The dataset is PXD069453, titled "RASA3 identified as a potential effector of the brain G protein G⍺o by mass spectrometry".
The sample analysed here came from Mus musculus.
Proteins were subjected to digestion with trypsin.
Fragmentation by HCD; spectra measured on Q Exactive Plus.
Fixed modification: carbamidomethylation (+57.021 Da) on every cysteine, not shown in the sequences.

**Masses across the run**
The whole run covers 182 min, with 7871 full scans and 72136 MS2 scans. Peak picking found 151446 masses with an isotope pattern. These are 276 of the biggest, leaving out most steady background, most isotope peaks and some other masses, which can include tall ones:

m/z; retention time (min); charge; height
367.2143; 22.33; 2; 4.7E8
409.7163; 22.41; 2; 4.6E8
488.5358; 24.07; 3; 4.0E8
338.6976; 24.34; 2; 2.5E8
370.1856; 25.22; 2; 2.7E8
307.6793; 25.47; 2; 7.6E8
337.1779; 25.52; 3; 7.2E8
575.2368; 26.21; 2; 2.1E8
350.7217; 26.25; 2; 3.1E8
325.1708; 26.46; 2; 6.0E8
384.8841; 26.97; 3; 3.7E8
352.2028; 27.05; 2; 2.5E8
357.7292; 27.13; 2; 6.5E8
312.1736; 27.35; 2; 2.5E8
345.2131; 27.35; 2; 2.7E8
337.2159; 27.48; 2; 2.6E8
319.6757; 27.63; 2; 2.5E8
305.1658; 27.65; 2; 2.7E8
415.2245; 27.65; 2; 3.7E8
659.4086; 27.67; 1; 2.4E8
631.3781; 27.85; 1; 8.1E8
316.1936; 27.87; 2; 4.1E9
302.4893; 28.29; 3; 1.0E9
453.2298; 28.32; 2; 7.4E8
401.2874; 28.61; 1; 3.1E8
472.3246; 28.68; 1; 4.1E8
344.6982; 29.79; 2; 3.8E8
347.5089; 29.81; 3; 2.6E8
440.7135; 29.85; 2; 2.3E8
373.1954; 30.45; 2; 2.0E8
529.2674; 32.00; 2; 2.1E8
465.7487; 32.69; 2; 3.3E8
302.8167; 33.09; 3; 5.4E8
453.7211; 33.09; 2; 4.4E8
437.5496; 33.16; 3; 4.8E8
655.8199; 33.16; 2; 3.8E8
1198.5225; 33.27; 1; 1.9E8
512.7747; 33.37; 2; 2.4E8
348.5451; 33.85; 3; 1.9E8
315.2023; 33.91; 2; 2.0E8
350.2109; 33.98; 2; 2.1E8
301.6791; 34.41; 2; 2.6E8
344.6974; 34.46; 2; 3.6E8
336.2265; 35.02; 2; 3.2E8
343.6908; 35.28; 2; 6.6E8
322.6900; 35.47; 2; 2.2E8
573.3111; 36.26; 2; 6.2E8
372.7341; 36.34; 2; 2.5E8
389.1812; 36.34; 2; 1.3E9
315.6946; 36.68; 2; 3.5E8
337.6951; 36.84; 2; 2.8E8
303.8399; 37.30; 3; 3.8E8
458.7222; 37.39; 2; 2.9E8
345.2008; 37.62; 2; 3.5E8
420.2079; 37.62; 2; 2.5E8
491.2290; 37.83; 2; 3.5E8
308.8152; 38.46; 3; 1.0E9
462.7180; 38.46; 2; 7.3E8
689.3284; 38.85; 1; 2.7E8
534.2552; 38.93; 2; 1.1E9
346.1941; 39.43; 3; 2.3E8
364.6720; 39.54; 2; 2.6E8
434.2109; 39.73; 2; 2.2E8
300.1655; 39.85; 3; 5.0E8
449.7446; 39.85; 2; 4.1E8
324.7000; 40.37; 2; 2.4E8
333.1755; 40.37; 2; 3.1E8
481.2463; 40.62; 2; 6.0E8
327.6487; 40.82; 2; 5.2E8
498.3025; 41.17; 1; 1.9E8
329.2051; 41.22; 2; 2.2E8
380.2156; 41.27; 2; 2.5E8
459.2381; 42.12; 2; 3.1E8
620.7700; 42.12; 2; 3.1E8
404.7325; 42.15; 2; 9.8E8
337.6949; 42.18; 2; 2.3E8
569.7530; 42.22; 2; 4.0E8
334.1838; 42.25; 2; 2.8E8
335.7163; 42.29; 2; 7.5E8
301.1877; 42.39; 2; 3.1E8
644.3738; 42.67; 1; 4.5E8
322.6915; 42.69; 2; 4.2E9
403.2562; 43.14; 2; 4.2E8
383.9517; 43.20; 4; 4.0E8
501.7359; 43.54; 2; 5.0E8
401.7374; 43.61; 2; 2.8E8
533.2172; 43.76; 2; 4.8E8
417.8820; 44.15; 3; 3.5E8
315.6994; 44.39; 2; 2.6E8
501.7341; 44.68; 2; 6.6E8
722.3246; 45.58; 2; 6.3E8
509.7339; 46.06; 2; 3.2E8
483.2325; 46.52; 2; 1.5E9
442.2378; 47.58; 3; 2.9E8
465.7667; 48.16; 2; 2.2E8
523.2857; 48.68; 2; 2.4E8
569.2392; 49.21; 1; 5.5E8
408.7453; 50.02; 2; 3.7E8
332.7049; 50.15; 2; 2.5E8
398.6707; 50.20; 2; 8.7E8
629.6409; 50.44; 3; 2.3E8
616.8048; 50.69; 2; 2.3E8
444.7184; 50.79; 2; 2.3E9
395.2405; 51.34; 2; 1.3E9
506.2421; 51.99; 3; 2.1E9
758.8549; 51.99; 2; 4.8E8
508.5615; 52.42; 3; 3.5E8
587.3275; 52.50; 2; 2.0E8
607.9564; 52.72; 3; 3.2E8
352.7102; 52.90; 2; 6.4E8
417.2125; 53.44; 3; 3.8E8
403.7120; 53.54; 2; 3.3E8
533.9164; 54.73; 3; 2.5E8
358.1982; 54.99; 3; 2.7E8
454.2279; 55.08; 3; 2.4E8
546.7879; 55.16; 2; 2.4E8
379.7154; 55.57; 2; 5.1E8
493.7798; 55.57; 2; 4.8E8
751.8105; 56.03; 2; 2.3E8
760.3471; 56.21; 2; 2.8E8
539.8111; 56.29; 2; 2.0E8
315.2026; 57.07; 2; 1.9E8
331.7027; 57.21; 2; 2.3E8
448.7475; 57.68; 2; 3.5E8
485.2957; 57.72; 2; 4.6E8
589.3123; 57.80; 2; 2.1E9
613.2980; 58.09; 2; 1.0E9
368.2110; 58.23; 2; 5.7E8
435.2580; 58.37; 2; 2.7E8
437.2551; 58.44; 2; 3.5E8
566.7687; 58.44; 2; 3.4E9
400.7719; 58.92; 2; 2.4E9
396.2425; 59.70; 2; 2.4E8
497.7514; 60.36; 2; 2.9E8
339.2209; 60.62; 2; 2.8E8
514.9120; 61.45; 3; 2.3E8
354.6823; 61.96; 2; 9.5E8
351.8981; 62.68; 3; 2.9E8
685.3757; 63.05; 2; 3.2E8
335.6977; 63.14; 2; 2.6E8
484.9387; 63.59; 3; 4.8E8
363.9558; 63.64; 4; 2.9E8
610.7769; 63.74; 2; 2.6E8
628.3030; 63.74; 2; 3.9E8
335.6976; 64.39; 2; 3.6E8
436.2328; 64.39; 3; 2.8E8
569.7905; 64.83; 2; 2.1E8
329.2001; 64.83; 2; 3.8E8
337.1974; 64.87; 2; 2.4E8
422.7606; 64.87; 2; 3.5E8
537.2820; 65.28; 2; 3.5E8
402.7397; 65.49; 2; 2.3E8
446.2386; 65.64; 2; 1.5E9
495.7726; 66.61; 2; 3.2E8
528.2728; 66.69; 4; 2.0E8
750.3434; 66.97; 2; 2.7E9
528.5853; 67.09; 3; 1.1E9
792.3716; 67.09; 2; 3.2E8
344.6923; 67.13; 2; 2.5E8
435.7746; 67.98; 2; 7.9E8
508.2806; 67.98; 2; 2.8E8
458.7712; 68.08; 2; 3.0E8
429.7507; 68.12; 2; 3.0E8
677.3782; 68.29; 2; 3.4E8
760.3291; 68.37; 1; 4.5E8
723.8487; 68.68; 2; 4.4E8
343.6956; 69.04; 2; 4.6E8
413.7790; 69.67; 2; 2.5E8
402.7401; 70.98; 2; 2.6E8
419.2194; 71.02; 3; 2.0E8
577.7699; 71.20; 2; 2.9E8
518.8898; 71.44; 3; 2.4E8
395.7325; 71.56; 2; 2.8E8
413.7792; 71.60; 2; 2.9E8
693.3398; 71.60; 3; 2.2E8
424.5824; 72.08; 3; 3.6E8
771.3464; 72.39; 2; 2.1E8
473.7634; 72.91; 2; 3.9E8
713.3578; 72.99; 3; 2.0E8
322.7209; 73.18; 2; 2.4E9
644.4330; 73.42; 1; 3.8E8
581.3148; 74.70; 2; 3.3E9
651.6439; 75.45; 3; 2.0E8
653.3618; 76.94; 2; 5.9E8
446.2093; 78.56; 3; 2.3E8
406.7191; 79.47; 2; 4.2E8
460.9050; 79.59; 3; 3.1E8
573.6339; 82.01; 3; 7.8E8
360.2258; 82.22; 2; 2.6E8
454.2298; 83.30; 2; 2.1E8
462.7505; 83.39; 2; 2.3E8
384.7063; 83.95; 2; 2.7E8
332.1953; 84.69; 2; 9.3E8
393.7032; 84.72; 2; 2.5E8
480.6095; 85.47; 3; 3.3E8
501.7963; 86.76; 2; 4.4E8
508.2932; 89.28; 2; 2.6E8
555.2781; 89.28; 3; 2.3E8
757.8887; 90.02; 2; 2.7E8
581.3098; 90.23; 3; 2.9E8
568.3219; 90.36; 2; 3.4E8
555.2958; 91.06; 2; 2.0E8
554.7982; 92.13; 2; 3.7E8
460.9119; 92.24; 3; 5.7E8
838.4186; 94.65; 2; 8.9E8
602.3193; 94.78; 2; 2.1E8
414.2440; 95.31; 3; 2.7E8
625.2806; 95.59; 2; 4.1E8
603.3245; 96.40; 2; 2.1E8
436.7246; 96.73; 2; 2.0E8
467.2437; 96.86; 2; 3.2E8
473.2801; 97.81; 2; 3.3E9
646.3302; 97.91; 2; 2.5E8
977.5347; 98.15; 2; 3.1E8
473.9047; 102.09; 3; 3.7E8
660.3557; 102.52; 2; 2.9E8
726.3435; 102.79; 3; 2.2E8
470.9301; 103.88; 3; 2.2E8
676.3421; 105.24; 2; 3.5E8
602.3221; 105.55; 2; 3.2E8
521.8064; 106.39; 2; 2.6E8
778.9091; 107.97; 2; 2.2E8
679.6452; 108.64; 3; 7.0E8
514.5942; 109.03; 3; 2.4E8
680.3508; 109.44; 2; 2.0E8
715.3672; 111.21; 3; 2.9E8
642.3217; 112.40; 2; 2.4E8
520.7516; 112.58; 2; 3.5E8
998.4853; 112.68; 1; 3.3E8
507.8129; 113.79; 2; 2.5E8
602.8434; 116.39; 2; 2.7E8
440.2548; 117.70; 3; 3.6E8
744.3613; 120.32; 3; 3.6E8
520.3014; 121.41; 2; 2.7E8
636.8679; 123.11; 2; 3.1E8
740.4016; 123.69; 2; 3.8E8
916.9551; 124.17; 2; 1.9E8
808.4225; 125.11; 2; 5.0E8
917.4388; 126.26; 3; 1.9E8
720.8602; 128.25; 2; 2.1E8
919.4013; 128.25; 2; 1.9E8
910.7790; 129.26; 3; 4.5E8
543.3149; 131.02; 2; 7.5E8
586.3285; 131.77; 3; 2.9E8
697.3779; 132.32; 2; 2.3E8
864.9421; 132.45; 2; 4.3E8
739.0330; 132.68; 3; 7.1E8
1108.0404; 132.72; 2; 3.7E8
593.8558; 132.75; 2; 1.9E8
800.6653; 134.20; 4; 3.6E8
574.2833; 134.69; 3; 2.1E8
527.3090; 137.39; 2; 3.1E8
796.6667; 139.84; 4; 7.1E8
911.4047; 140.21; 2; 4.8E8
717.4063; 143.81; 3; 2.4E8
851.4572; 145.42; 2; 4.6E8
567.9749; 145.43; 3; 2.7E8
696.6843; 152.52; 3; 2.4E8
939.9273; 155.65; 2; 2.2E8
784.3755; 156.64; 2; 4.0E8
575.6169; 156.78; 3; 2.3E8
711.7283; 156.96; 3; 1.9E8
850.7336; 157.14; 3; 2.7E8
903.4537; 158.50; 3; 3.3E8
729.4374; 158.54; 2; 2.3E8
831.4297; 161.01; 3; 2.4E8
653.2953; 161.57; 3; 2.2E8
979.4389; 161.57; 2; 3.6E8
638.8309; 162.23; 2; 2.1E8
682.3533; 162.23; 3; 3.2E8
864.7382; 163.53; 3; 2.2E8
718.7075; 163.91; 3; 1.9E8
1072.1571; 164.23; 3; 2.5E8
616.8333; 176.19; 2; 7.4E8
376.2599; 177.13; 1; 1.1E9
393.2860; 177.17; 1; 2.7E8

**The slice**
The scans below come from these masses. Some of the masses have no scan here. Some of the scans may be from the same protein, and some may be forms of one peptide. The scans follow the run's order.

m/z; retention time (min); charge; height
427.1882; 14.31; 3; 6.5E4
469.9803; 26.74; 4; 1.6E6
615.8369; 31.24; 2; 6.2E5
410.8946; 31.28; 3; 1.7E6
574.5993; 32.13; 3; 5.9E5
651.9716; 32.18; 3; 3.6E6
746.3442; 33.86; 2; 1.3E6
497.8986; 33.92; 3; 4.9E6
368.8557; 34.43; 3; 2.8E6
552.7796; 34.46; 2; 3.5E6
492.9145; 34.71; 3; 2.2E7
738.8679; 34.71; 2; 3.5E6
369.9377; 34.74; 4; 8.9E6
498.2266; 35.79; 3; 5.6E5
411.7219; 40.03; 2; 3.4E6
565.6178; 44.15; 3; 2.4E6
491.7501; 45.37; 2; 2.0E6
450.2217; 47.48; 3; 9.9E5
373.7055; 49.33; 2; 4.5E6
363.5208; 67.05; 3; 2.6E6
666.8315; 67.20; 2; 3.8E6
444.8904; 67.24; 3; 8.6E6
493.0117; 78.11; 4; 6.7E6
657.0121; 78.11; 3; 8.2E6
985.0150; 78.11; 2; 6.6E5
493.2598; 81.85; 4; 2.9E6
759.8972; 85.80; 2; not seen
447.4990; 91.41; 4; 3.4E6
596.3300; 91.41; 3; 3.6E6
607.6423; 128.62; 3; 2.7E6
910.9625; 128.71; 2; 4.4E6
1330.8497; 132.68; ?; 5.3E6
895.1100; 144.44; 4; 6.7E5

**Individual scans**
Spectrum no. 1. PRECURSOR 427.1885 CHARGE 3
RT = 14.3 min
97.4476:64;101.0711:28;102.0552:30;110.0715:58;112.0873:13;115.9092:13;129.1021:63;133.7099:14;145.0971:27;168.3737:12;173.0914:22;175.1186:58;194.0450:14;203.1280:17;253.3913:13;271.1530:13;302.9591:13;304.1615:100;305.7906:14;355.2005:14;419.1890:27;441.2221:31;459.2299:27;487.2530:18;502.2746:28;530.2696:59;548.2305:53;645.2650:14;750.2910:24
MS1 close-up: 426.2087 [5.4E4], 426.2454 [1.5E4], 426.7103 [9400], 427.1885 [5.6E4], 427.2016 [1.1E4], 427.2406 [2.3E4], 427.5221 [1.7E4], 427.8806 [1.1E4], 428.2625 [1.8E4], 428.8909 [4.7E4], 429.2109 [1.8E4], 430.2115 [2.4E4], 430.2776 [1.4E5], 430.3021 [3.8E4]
Match: RNTSASDEDER
How sure: 99%
Peak identities: 175.12 [y1] | 304.16 [y2] | 419.19 [y3] | 548.23 [y4] | 750.29 [y6] | 271.15 [b2] | 459.23 [b4] | 530.27 [b5] | 441.22 [b4-H2O] | 502.27 [a5] | 102.06 [immonium E] | 112.09 [immonium R-NH3]

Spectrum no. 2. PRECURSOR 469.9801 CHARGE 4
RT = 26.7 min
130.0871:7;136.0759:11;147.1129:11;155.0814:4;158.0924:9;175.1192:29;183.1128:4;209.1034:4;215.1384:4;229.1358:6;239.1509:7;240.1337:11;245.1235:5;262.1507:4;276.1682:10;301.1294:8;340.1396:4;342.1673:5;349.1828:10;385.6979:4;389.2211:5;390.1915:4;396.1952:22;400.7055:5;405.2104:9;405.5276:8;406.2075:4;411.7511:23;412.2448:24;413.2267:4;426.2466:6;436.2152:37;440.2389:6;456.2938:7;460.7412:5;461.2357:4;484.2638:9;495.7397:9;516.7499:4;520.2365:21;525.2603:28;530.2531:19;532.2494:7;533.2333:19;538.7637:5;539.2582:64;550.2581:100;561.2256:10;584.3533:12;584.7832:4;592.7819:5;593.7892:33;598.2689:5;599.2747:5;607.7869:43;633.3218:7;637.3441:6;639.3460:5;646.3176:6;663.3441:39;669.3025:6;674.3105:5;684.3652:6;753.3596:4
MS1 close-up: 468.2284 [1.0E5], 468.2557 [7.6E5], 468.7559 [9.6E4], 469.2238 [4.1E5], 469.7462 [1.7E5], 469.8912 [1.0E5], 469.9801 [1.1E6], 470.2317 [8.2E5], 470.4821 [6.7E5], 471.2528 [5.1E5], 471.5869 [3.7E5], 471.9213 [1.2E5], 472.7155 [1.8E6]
Match: RSGRPSEYGSHLNSSSR
How sure: 99%
Peak identities: 175.12 [y1] | 262.15 [y2] | 349.18 [y3] | 436.22 [y4] | 550.26 [y5] | 663.34 [y6] | 400.71 [y7++] | 229.14 [b4++] | 385.70 [b7++] | 495.74 [b9++] | 539.26 [b10++] | 607.79 [b11++] | 405.53 [b11+++] | 158.09 [y1-NH3] | 245.12 [y2-NH3] | 532.25 [y5-H2O] | 533.23 [y5-NH3] | 646.32 [y6-NH3] | 440.24 [b4-NH3] | 753.36 [b7-NH3] | 530.25 [b10-H2O++] | 599.27 [b11-NH3++] | 136.08 [immonium Y]

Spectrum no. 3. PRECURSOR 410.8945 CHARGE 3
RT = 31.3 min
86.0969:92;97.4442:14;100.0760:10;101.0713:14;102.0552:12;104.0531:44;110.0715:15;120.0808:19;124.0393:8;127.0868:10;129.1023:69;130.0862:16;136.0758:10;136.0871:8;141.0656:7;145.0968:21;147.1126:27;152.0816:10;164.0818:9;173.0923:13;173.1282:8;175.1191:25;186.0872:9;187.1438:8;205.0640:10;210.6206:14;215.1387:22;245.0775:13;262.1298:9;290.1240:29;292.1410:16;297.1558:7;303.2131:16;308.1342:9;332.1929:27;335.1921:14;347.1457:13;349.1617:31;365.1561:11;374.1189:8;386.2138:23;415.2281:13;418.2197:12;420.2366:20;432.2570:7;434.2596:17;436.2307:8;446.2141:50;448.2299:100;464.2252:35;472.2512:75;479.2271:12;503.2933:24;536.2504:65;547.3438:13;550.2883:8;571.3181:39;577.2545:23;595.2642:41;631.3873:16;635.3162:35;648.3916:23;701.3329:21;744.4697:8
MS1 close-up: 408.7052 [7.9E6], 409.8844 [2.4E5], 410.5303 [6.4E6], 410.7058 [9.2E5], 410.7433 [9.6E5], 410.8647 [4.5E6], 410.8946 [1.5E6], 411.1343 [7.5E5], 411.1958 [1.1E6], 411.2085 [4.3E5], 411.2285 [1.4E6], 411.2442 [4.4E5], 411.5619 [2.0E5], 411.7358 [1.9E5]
Match: IEDELKAEKR
How sure: 99%
Peak identities: 175.12 [y1] | 303.21 [y2] | 432.26 [y3] | 503.29 [y4] | 631.39 [y5] | 744.47 [y6] | 415.23 [y3-NH3] | 550.29 [y9-H2O++] | 215.14 [a2] | 86.10 [immonium L/I] | 102.06 [immonium E]

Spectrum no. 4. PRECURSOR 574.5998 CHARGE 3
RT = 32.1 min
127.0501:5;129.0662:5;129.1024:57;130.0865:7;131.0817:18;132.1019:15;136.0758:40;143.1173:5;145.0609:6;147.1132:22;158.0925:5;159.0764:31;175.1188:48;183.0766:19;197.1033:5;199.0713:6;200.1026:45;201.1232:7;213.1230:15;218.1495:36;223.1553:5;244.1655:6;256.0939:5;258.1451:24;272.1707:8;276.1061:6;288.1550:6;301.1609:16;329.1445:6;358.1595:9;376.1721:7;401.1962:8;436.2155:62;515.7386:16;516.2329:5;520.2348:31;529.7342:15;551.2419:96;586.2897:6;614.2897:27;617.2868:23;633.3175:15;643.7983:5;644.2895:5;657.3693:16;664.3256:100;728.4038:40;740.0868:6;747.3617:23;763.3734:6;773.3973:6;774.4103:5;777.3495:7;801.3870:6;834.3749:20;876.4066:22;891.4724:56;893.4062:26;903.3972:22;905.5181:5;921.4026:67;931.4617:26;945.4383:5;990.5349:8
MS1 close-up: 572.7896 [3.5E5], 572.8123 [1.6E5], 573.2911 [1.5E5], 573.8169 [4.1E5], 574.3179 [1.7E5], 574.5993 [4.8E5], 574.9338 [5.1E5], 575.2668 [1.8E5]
Match: SGRPSEYGSHLN[Deamidated]SSSR
How sure: 99%
Peak identities: 175.12 [y1] | 436.22 [y4] | 551.24 [y5] | 664.33 [y6] | 801.39 [y7] | 401.20 [y7++] | 945.44 [y9] | 145.06 [b2] | 301.16 [b3] | 614.29 [b6] | 777.35 [b7] | 834.37 [b8] | 921.40 [b9] | 529.73 [b10++] | 643.80 [b12++] | 158.09 [y1-NH3] | 127.05 [b2-H2O] | 903.40 [b9-H2O] | 893.41 [a9] | 136.08 [immonium Y]

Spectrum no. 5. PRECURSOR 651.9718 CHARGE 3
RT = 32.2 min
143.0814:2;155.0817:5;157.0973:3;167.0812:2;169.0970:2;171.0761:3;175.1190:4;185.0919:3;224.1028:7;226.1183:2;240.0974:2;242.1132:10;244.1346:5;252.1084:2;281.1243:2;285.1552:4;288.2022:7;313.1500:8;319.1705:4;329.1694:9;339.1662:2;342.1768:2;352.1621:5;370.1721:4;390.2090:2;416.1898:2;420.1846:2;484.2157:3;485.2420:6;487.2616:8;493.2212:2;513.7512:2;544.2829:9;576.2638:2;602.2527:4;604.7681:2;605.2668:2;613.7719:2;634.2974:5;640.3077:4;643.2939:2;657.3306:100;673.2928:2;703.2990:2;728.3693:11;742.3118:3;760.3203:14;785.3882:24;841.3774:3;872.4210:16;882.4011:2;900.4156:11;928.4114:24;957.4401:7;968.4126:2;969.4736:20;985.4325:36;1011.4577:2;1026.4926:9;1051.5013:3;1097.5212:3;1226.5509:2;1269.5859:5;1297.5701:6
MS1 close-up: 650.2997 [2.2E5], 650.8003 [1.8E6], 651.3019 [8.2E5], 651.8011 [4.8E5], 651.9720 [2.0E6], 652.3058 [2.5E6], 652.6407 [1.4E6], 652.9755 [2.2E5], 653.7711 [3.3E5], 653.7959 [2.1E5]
Match: unidentified

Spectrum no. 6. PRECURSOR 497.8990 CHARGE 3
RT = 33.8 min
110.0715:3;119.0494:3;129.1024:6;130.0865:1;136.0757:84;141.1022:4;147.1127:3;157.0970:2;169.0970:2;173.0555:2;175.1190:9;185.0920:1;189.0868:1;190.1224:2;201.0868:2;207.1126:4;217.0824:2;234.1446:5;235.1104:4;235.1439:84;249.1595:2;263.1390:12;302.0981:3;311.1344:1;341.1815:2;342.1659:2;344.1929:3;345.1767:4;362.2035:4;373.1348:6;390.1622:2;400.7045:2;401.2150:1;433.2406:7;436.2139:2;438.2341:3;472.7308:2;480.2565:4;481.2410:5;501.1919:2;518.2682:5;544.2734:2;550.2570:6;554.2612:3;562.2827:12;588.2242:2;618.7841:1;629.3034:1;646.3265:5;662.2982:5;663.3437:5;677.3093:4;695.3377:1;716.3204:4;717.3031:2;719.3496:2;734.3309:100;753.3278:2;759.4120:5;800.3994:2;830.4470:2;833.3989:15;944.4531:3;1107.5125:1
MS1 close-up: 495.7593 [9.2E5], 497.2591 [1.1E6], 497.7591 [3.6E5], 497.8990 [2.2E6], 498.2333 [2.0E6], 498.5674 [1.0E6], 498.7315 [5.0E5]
Match: APSEYGSHLNSSSR
How sure: 99%
Peak identities: 175.12 [y1] | 436.21 [y4] | 550.26 [y5] | 663.34 [y6] | 800.40 [y7] | 400.70 [y7++] | 944.45 [y9] | 472.73 [y9++] | 1107.51 [y10] | 554.26 [y10++] | 618.78 [y11++] | 662.30 [y12++] | 169.10 [b2] | 141.10 [a2] | 110.07 [immonium H] | 136.08 [immonium Y]

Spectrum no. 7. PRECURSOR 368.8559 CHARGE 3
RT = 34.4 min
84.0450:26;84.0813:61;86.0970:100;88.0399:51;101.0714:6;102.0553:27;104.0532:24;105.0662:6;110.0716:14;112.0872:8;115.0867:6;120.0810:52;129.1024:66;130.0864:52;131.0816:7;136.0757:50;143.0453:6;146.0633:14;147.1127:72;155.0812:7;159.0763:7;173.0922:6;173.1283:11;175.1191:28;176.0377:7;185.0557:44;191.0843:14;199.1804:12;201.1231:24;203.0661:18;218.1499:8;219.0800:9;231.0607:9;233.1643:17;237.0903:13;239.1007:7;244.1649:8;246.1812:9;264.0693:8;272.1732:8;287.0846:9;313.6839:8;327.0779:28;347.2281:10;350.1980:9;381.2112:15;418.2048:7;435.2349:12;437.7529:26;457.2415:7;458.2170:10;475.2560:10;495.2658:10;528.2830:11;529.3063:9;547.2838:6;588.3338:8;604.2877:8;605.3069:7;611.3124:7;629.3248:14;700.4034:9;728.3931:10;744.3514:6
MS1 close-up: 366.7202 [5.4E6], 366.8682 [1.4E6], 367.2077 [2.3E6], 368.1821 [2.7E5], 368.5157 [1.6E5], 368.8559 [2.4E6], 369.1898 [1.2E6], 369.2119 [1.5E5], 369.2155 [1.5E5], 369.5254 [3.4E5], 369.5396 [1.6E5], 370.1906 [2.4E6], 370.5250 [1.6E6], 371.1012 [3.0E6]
Match: DDLREETVK
How sure: 99%
Peak identities: 147.11 [y1] | 246.18 [y2] | 347.23 [y3] | 381.21 [y6++] | 437.75 [y7++] | 495.27 [y8++] | 231.06 [b2] | 129.10 [y1-H2O] | 130.09 [y1-NH3] | 88.04 [a1] | 203.07 [a2] | 84.05 [immonium E-H2O] | 84.08 [immonium K-NH3] | 86.10 [immonium L/I] | 102.06 [immonium E] | 112.09 [immonium R-NH3]

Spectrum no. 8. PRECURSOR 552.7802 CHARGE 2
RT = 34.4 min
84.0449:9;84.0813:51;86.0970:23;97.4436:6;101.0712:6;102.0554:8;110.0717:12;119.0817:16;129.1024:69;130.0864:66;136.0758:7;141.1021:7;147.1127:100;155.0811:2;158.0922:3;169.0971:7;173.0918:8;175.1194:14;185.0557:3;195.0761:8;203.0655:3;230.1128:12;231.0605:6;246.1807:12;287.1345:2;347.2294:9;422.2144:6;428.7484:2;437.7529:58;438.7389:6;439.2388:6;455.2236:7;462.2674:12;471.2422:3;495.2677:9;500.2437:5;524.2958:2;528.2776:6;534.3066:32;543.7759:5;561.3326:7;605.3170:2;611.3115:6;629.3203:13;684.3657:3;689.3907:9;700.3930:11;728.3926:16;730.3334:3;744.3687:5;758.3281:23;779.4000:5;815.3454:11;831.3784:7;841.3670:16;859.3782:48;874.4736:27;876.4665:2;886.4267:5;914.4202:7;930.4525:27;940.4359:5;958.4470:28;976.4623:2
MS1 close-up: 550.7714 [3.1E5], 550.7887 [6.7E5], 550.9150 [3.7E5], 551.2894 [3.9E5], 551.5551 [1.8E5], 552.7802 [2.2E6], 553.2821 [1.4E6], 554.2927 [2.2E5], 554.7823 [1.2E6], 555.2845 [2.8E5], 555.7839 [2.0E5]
The same neutral mass as scan 7, at another charge and at about the same time. The peaks in common include that scan's b2, y1, y2, y3, y7++ and y8++.
Match: DDLREETVK
How sure: 99%
Peak identities: 147.11 [y1] | 246.18 [y2] | 347.23 [y3] | 605.32 [y5] | 437.75 [y7++] | 495.27 [y8++] | 231.06 [b2] | 500.24 [b4] | 758.33 [b6] | 859.38 [b7] | 958.45 [b8] | 129.10 [y1-H2O] | 130.09 [y1-NH3] | 428.75 [y7-H2O++] | 841.37 [b7-H2O] | 940.44 [b8-H2O] | 203.07 [a2] | 730.33 [a6] | 831.38 [a7] | 930.45 [a8] | 543.78 [precursor-H2O++] | 528.28 [LREE internal] | 84.04 [immonium E-H2O] | 84.08 [immonium K-NH3] | 86.10 [immonium L/I] | 102.06 [immonium E]

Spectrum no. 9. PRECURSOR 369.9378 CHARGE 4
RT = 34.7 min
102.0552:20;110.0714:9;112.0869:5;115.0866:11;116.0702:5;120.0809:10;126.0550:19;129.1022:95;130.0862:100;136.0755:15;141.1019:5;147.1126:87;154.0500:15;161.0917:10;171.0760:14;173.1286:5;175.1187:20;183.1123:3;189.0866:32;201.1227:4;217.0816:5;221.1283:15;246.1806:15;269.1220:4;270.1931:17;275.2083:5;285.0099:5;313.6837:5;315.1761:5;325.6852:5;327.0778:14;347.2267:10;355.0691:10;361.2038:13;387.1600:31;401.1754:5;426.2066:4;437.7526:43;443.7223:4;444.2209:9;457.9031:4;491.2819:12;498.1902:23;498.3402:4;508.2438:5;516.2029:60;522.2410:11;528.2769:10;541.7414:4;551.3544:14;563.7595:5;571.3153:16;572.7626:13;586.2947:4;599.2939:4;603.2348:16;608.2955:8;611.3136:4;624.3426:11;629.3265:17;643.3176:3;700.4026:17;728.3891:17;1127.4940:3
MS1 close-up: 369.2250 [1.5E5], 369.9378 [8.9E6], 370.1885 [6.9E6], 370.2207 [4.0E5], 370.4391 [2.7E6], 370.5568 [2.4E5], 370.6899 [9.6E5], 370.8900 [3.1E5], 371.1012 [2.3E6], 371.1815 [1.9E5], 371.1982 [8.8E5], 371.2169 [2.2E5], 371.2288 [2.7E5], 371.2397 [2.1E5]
Relative to scan 7, the neutral mass is about 372.18 Da heavier. Shared peaks include that scan's y1, y2, y3 and y7++. Moved by the same mass: that scan's b2 to 603.23 (b5 here).
Match: SERDDLREETVK
How sure: 90%
Peak identities: 147.11 [y1] | 246.18 [y2] | 347.23 [y3] | 437.75 [y7++] | 217.08 [b2] | 603.23 [b5] | 129.10 [y1-H2O] | 130.09 [y1-NH3] | 189.09 [a2] | 387.16 [RDD internal] | 401.18 [ERD internal] | 516.20 [ERDD internal] | 528.28 [LREE internal] | 102.06 [immonium E] | 112.09 [immonium R-NH3]

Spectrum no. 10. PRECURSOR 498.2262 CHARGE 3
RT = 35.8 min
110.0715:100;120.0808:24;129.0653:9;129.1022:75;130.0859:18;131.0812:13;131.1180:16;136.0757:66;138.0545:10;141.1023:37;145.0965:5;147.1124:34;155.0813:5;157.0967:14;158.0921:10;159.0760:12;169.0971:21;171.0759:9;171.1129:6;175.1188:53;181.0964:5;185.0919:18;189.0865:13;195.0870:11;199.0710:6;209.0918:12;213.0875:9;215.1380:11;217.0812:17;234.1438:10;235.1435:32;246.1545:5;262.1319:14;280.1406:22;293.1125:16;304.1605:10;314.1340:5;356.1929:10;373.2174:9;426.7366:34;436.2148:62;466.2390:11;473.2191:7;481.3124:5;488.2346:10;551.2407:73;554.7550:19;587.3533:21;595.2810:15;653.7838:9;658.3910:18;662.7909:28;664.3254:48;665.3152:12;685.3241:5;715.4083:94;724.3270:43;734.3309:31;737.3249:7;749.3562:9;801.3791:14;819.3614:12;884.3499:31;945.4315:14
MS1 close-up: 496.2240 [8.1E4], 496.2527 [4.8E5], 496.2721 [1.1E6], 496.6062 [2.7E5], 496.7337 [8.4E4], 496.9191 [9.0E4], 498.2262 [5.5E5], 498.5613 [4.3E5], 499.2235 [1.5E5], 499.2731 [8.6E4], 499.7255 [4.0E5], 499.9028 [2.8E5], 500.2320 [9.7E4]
Compared with scan 6, the neutral mass is about 0.98 Da heavier. The peaks in common include scan 6's b2, y1 and y4. Moved by the same mass, divided by the ion's charge: that scan's y5 to 551.24, y6 to 664.33, y7 to 801.38, y9 to 945.43, y9++ to 473.22.
Match: APSEYGSHLN[Deamidated]SSSR
How sure: 99%
Peak identities: 175.12 [y1] | 436.21 [y4] | 551.24 [y5] | 664.33 [y6] | 801.38 [y7] | 945.43 [y9] | 473.22 [y9++] | 554.76 [y10++] | 662.79 [y12++] | 169.10 [b2] | 158.09 [y1-NH3] | 653.78 [y12-H2O++] | 141.10 [a2] | 314.13 [PSE internal] | 110.07 [immonium H] | 136.08 [immonium Y]

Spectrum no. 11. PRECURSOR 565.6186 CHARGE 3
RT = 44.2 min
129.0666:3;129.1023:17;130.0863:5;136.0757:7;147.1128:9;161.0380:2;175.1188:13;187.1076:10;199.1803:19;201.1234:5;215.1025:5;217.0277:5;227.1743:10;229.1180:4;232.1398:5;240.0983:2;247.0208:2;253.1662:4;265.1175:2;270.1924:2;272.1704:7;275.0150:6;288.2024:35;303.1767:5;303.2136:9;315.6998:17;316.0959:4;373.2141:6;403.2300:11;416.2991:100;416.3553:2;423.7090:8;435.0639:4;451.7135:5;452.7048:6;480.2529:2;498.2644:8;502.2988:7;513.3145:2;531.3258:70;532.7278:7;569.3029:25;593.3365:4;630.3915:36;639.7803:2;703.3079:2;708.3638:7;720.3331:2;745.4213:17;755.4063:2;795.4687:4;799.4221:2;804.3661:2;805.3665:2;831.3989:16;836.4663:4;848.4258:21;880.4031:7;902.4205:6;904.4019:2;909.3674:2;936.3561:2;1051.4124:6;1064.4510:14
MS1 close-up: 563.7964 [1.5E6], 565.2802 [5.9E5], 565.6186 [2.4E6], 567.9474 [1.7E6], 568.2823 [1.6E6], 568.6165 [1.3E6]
Match: no peptide assigned

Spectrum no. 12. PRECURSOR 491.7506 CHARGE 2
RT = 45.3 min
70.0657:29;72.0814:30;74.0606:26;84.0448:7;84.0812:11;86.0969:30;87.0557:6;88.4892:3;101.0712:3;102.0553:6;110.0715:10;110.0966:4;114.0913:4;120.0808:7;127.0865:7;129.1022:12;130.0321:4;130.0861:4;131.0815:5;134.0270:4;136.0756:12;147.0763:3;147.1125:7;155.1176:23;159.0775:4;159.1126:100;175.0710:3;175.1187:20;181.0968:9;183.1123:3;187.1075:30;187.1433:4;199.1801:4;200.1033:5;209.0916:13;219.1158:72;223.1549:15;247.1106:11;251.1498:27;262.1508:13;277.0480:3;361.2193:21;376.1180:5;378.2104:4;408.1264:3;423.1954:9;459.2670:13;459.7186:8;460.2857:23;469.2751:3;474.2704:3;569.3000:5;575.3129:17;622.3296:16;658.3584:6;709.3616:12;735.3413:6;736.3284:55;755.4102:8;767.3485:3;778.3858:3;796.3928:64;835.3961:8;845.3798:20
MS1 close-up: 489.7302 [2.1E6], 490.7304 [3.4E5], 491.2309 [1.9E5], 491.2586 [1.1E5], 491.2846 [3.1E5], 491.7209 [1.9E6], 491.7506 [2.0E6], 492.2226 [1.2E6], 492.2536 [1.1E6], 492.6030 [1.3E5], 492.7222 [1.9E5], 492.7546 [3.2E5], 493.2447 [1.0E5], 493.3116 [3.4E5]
Match: SVSSYGNIR
How sure: 99%
Peak identities: 175.12 [y1] | 459.27 [y4] | 622.33 [y5] | 709.36 [y6] | 796.39 [y7] | 187.11 [b2] | 778.39 [y7-H2O] | 159.11 [a2] | 72.08 [immonium V] | 86.10 [immonium L/I] | 87.06 [immonium N] | 136.08 [immonium Y]

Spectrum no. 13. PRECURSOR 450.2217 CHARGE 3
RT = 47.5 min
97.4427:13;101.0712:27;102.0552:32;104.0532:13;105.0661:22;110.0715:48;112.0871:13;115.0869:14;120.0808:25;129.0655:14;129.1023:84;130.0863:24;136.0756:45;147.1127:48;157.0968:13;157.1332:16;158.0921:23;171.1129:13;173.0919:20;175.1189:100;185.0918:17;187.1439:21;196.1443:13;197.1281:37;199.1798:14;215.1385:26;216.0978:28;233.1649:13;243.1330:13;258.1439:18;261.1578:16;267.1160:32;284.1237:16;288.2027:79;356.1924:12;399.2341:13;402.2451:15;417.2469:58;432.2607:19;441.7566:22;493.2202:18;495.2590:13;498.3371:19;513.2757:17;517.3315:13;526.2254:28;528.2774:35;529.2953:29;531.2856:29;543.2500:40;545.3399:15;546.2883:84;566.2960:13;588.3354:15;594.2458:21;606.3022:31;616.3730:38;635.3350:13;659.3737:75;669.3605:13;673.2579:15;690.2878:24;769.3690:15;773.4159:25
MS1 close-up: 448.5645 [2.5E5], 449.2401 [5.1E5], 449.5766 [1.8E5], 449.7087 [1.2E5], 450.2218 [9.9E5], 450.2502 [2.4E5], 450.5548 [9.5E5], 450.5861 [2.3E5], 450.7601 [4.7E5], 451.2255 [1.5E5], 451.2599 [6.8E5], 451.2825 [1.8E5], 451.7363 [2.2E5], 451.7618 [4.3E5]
Match: QREEM[Oxidation]LEEIR
How sure: 99%
Peak identities: 175.12 [y1] | 288.20 [y2] | 417.25 [y3] | 546.29 [y4] | 659.37 [y5] | 543.25 [b4] | 690.29 [b5] | 158.09 [y1-NH3] | 399.23 [y3-H2O] | 528.28 [y4-H2O] | 526.23 [b4-NH3] | 673.26 [b5-NH3] | 101.07 [a1] | 102.06 [immonium E] | 104.05 [immonium M] | 112.09 [immonium R-NH3]

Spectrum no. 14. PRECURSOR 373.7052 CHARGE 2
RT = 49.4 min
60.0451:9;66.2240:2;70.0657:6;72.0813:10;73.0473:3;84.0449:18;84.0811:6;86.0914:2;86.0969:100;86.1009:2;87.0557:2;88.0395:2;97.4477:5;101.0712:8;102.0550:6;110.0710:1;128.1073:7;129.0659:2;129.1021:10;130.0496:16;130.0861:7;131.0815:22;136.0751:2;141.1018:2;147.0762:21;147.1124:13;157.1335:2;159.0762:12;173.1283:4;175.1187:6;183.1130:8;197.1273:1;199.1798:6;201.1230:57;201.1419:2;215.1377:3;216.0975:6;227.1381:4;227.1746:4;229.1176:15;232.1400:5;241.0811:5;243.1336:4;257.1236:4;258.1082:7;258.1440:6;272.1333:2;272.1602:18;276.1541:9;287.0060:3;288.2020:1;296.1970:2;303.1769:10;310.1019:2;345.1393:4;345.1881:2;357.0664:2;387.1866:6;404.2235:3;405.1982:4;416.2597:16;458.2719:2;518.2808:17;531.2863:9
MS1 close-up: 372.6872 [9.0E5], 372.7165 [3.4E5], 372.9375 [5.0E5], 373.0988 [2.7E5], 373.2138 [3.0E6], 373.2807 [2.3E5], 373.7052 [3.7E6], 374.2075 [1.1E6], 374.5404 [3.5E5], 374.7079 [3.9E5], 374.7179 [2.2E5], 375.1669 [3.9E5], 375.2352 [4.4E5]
Match: SALLSQQ
How sure: 65%
Peak identities: 147.08 [y1] | 159.08 [b2] | 272.16 [b3] | 129.07 [y1-H2O] | 130.05 [y1-NH3] | 257.12 [y2-H2O] | 258.11 [y2-NH3] | 345.14 [y3-NH3] | 60.05 [a1] | 131.08 [a2] | 84.04 [immonium Q-NH3] | 86.10 [immonium L/I] | 101.07 [immonium Q]

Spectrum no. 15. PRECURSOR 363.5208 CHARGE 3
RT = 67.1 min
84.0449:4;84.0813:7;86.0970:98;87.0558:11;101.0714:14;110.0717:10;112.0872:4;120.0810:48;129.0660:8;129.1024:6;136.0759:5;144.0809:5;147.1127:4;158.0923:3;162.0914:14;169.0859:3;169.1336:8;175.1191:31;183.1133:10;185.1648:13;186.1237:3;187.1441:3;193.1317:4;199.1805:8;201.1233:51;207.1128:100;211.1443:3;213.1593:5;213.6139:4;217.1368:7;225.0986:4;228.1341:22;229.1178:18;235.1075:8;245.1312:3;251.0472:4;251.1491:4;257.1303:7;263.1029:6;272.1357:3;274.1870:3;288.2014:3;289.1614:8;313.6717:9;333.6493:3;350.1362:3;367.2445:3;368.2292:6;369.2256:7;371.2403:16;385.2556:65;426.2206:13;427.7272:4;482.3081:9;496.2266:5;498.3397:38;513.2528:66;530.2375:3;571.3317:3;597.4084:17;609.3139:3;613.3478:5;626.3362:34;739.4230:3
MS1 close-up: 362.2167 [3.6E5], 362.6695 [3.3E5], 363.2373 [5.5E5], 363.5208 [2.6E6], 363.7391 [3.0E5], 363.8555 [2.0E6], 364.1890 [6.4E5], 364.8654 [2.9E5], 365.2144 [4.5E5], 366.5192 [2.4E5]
Match: SFDLISHNR
How sure: 99%
Peak identities: 175.12 [y1] | 289.16 [y2] | 426.22 [y3] | 213.61 [y3++] | 513.25 [y4] | 257.13 [y4++] | 626.34 [y5] | 313.67 [y5++] | 739.42 [y6] | 427.73 [y7++] | 235.11 [b2] | 350.14 [b3] | 158.09 [y1-NH3] | 272.14 [y2-NH3] | 496.23 [y4-NH3] | 609.31 [y5-NH3] | 207.11 [a2] | 183.11 [IS-H2O internal] | 201.12 [IS internal] | 225.10 [SH internal] | 229.12 [DL internal] | 263.10 [FD internal] | 86.10 [immonium L/I] | 87.06 [immonium N] | 110.07 [immonium H] | 112.09 [immonium R-NH3] | 120.08 [immonium F]

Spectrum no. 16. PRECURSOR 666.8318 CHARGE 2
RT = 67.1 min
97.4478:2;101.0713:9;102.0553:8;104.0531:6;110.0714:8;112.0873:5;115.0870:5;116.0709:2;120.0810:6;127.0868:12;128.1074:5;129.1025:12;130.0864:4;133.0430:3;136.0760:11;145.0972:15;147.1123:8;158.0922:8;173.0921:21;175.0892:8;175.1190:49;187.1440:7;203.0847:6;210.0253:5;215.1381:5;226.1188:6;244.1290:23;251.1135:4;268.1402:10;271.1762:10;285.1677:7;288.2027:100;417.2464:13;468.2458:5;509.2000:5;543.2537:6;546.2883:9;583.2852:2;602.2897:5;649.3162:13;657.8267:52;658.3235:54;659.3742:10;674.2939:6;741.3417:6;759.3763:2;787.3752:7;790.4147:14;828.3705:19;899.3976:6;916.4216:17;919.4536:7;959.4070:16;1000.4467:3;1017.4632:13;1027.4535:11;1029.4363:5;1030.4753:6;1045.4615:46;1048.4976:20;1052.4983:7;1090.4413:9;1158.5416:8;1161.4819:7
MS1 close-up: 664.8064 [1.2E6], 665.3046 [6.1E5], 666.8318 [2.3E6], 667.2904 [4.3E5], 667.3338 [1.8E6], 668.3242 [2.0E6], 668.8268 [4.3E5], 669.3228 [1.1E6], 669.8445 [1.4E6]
Against scan 13, the neutral mass is about 15.99 Da lighter. Shared peaks include scan 13's b4, y1, y2, y3, y4 and y5. Shifted by that mass: that scan's b5 to 674.29.
Match: QREEMLEEIR
How sure: 99%
Peak identities: 175.12 [y1] | 288.20 [y2] | 417.25 [y3] | 546.29 [y4] | 659.37 [y5] | 790.41 [y6] | 919.45 [y7] | 1048.50 [y8] | 285.17 [b2] | 543.25 [b4] | 674.29 [b5] | 787.38 [b6] | 916.42 [b7] | 1045.46 [b8] | 1158.54 [b9] | 158.09 [y1-NH3] | 271.18 [y2-NH3] | 1030.48 [y8-H2O] | 268.14 [b2-NH3] | 899.40 [b7-NH3] | 1027.45 [b8-H2O] | 101.07 [a1] | 1017.46 [a8] | 657.83 [precursor-H2O++] | 658.32 [precursor-NH3++] | 102.06 [immonium E] | 104.05 [immonium M] | 112.09 [immonium R-NH3]

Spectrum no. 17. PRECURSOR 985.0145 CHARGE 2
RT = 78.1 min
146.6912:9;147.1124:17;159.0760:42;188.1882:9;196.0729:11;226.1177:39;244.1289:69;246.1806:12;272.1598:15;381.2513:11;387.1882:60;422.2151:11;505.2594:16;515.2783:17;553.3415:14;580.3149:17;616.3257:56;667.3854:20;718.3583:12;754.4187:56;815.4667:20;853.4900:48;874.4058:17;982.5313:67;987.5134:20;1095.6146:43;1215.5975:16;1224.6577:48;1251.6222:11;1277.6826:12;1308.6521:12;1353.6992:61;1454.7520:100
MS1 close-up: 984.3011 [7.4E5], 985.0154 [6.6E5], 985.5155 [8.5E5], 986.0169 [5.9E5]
Match: SALDKTEELEVSNGHLVK
How sure: 99%
Peak identities: 147.11 [y1] | 246.18 [y2] | 553.34 [y5] | 667.39 [y6] | 754.42 [y7] | 853.49 [y8] | 982.53 [y9] | 1095.61 [y10] | 1224.66 [y11] | 1353.70 [y12] | 1454.75 [y13] | 159.08 [b2] | 272.16 [b3] | 387.19 [b4] | 515.28 [b5] | 616.33 [b6] | 874.41 [b8] | 1215.60 [b11] | 244.13 [DK internal] | 422.22 [NGHL internal]

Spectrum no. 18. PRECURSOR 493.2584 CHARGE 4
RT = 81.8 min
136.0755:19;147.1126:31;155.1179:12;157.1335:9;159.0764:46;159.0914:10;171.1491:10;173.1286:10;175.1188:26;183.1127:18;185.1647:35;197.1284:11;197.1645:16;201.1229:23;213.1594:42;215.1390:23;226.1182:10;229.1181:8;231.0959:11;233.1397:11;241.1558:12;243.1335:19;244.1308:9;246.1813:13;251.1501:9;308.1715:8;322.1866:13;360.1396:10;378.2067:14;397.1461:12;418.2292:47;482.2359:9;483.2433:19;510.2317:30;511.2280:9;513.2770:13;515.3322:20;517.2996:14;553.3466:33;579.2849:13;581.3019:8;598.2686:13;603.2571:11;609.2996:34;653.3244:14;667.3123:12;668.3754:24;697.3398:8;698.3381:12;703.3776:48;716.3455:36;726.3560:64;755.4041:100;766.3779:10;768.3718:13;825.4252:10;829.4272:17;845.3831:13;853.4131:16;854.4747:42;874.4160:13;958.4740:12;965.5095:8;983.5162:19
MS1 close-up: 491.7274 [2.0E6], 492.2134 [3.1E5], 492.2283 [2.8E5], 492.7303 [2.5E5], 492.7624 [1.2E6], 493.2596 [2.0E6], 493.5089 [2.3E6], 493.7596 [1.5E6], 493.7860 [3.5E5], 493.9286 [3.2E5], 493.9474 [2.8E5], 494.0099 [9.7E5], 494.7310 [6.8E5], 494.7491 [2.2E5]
Against scan 17, this peptide measures about 0.99 Da heavier. The peaks in common include scan 17's b2, b8, y1, y2 and y5. Moved by the same mass: scan 17's y6 to 668.38, y7 to 755.40, y8 to 854.47, y9 to 983.52.
Match: SALDKTEELEVSN[Deamidated]GHLVK
How sure: 99%
Peak identities: 147.11 [y1] | 246.18 [y2] | 553.35 [y5] | 668.38 [y6] | 755.40 [y7] | 378.21 [y7++] | 854.47 [y8] | 983.52 [y9] | 159.08 [b2] | 874.42 [b8] | 965.51 [y9-H2O] | 308.17 [GHL internal] | 360.14 [TEE internal] | 397.15 [SN[Deamidated]GH internal]

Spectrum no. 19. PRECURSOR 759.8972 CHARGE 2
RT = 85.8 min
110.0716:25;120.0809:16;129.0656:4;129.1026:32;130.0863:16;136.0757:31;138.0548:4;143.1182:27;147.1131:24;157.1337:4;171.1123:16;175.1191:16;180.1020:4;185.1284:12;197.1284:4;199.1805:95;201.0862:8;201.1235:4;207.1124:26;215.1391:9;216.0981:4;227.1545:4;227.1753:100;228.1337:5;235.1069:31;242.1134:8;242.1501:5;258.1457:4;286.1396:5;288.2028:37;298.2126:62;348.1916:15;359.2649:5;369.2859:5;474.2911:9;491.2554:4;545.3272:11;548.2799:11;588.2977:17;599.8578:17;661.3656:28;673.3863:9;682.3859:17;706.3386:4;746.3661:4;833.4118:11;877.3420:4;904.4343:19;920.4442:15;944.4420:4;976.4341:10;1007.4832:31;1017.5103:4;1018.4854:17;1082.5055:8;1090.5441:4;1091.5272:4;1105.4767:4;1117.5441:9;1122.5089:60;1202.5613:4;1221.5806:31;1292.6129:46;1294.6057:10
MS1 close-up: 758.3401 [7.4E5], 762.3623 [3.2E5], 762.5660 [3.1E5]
Match: ILAVDSSCQADLVK
How sure: 99%
Peak identities: 147.11 [y1] | 359.26 [y3] | 474.29 [y4] | 545.33 [y5] | 673.39 [y6] | 833.41 [y7] | 920.44 [y8] | 1007.48 [y9] | 1122.51 [y10] | 1221.58 [y11] | 1292.61 [y12] | 227.18 [b2] | 298.21 [b3] | 129.10 [y1-H2O] | 130.09 [y1-NH3] | 1105.48 [y10-NH3] | 199.18 [a2] | 143.12 [AV-CO internal] | 157.13 [LA-CO internal] | 171.11 [AV internal] | 185.13 [LA internal] | 286.14 [AVD internal]

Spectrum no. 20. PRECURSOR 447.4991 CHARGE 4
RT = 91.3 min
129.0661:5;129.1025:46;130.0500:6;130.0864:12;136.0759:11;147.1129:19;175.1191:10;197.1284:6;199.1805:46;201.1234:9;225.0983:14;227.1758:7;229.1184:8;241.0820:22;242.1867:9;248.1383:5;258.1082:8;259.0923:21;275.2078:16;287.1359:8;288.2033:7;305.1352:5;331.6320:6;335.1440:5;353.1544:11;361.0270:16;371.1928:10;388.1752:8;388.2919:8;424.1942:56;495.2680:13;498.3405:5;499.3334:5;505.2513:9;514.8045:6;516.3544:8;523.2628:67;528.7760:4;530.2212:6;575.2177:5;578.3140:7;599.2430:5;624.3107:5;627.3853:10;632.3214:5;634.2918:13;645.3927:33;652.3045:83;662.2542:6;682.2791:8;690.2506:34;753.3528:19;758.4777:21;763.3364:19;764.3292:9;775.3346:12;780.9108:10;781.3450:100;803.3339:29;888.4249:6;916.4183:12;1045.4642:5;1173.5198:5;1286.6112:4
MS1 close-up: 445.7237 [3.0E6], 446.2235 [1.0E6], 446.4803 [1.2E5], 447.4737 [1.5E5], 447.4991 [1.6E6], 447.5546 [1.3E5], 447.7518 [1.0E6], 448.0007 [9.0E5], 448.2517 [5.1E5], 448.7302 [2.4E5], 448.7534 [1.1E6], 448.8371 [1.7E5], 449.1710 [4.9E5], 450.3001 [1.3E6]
Match: LIDERECLLEQIKK
How sure: 99%
Peak identities: 147.11 [y1] | 275.21 [y2] | 388.29 [y3] | 516.35 [y4] | 645.39 [y5] | 758.48 [y6] | 780.91 [y12++] | 227.18 [b2] | 916.42 [b7] | 129.10 [y1-H2O] | 130.09 [y1-NH3] | 498.34 [y4-H2O] | 627.39 [y5-H2O] | 199.18 [a2] | 888.42 [a7] | 371.19 [LEQ internal] | 530.22 [DERE internal]

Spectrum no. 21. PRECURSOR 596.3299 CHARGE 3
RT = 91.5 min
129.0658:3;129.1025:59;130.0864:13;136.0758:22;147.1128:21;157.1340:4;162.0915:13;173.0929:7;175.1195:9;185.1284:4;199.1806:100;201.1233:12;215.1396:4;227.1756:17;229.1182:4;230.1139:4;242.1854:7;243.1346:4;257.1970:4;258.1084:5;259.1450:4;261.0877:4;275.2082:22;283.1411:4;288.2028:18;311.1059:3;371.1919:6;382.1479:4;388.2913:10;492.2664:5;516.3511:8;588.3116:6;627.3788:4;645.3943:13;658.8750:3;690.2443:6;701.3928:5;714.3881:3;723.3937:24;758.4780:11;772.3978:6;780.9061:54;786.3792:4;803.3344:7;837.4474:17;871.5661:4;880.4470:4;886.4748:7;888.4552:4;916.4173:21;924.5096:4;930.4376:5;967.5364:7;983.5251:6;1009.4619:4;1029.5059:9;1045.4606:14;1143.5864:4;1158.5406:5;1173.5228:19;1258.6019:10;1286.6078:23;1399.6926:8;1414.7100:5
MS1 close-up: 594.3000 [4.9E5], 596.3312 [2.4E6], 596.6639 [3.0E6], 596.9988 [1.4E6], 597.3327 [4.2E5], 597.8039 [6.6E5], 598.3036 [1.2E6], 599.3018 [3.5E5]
Same neutral mass as scan 20, in a different charge state and at about the same time. Recurring here: that scan's b7, y1, y2, y3, y4, y5, y6 and y12++.
Match: LIDERECLLEQIKK
How sure: 99%
Peak identities: 147.11 [y1] | 275.21 [y2] | 388.29 [y3] | 516.35 [y4] | 645.39 [y5] | 758.48 [y6] | 871.57 [y7] | 658.88 [y10++] | 723.39 [y11++] | 780.91 [y12++] | 837.45 [y13++] | 227.18 [b2] | 916.42 [b7] | 1029.51 [b8] | 1399.69 [b11] | 129.10 [y1-H2O] | 130.09 [y1-NH3] | 257.20 [y2-H2O] | 627.38 [y5-H2O] | 714.39 [y11-H2O++] | 772.40 [y12-NH3++] | 199.18 [a2] | 201.12 [ID-CO internal] | 215.14 [LE-CO internal] | 229.12 [ID internal] | 230.11 [EQ-CO internal] | 242.19 [IK internal] | 243.13 [LE internal] | 258.11 [EQ internal] | 371.19 [LEQ internal]

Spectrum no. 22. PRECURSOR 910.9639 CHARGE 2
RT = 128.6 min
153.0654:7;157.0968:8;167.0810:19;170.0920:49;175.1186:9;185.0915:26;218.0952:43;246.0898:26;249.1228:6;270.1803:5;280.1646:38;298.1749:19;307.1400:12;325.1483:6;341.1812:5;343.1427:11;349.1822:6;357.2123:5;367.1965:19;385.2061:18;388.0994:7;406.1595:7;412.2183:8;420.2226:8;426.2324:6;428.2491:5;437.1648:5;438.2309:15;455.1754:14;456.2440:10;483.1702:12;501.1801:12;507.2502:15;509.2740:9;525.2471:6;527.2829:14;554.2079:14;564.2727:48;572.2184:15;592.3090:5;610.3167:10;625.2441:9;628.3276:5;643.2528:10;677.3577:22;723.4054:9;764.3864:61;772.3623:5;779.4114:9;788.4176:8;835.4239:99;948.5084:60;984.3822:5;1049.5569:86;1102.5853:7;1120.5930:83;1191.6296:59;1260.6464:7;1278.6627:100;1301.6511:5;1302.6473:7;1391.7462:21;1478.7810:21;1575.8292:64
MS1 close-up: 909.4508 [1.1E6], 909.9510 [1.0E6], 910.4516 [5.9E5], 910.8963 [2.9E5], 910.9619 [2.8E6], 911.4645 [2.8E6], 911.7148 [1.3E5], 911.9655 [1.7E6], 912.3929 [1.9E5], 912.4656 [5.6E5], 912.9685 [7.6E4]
Match: NMPSLSAATLASLGGTSSR
How sure: 99%
Peak identities: 175.12 [y1] | 349.18 [y3] | 507.25 [y5] | 564.27 [y6] | 677.36 [y7] | 764.39 [y8] | 835.42 [y9] | 948.51 [y10] | 1049.56 [y11] | 1120.59 [y12] | 1191.63 [y13] | 1278.66 [y14] | 1391.75 [y15] | 1478.78 [y16] | 1575.83 [y17] | 788.42 [y17++] | 246.09 [b2] | 343.14 [b3] | 772.36 [b8] | 1102.59 [y12-H2O] | 1260.65 [y14-H2O] | 779.41 [y17-H2O++] | 525.25 [b5-H2O] | 218.10 [a2] | 157.10 [PS-CO internal] | 167.08 [PS-H2O internal] | 185.09 [PS internal] | 280.16 [PSL-H2O internal] | 298.17 [PSL internal] | 357.21 [AATL internal] | 385.21 [PSLS internal] | 456.24 [PSLSA internal] | 527.28 [PSLSAA internal]

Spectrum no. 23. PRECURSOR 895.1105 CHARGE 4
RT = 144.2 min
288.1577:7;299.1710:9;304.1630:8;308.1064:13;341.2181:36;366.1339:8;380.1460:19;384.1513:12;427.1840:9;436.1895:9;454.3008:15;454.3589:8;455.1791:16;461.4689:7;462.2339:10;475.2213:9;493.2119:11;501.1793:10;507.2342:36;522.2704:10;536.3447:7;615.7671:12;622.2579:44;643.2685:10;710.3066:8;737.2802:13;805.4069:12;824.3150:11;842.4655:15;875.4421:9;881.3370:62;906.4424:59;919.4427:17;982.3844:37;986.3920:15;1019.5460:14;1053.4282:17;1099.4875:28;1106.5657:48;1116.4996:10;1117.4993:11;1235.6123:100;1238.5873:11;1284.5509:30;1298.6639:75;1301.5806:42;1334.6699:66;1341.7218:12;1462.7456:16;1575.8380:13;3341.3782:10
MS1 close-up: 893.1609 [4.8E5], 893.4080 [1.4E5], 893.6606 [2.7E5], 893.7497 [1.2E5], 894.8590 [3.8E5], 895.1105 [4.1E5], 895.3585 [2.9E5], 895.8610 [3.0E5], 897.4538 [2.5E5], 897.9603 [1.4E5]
Match: not identified
Several fragments fit a peptide of similar m/z: LVLQVESLTTELSAER, 2+, precursor 894.49. Ions: 304.16 [y2] | 454.30 [b4] | 462.23 [y4] | 805.41 [y7] | 1106.57 [y10] | 1235.61 [y11] | 1462.75 [y13]

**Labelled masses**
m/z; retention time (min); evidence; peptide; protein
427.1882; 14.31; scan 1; RNTSASDEDER; Lrrfip1 (or a close relative)
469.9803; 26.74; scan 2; RSGRPSEYGSHLNSSSR; a variant or close relative of Lrrfip1
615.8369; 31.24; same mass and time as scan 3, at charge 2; IEDELKAEKR; Lrrfip1 (or a close relative)
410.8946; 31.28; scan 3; IEDELKAEKR; Lrrfip1 (or a close relative)
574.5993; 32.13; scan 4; SGRPSEYGSHLN[Deamidated]SSSR; a variant or close relative of Lrrfip1
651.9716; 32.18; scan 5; unknown; -
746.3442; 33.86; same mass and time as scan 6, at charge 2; APSEYGSHLNSSSR; Lrrfip1 (or a close relative)
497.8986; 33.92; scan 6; APSEYGSHLNSSSR; Lrrfip1 (or a close relative)
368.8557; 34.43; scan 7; DDLREETVK; Lrrfip1 (or a close relative)
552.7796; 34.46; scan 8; DDLREETVK; Lrrfip1 (or a close relative)
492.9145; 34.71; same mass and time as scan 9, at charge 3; SERDDLREETVK; Lrrfip1 (or a close relative)
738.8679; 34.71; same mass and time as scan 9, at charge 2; SERDDLREETVK; Lrrfip1 (or a close relative)
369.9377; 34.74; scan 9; SERDDLREETVK; Lrrfip1 (or a close relative)
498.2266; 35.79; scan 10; APSEYGSHLN[Deamidated]SSSR; Lrrfip1 (or a close relative)
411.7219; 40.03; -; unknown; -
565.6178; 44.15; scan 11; unknown; -
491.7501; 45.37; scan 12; SVSSYGNIR; Rptor
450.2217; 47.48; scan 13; QREEM[Oxidation]LEEIR; Lrrfip1 (or a close relative)
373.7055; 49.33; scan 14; SALLSQQ (uncertain); Lrrfip1 (or a close relative), if the peptide is right
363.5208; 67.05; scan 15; SFDLISHNR; Asap1
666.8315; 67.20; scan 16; QREEMLEEIR; Lrrfip1 (or a close relative)
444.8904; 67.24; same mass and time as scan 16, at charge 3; QREEMLEEIR; Lrrfip1 (or a close relative)
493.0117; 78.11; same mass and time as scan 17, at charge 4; SALDKTEELEVSNGHLVK; Lrrfip1 (or a close relative)
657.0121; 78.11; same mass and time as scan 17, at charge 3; SALDKTEELEVSNGHLVK; Lrrfip1 (or a close relative)
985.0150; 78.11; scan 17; SALDKTEELEVSNGHLVK; Lrrfip1 (or a close relative)
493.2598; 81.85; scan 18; SALDKTEELEVSN[Deamidated]GHLVK; Lrrfip1 (or a close relative)
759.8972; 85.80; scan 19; ILAVDSSCQADLVK; Rptor
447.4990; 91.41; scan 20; LIDERECLLEQIKK; Lrrfip1 (or a close relative)
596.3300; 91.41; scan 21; LIDERECLLEQIKK; Lrrfip1 (or a close relative)
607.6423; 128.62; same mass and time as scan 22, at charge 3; NMPSLSAATLASLGGTSSR; Lrrfip1 (or a close relative)
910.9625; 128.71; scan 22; NMPSLSAATLASLGGTSSR; Lrrfip1 (or a close relative)
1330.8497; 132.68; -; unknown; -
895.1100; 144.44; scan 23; unknown; -

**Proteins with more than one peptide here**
- Scans 1, 2, 3, 4, 6, 7, 8, 9, 10, 13, 16, 17, 18, 20, 21 and 22: 11 peptides of Isoform 2 of Leucine-rich repeat flightless-interacting protein 1 (Lrrfip1, Q3UZ39-2) or of its close relatives. Scan 14 may belong here too.
- Scans 12 and 19: 2 peptides of Regulatory-associated protein of mTOR (Rptor, Q8K4Q0). These scans cover residues 498-511 and 719-727 of its 1335 residues.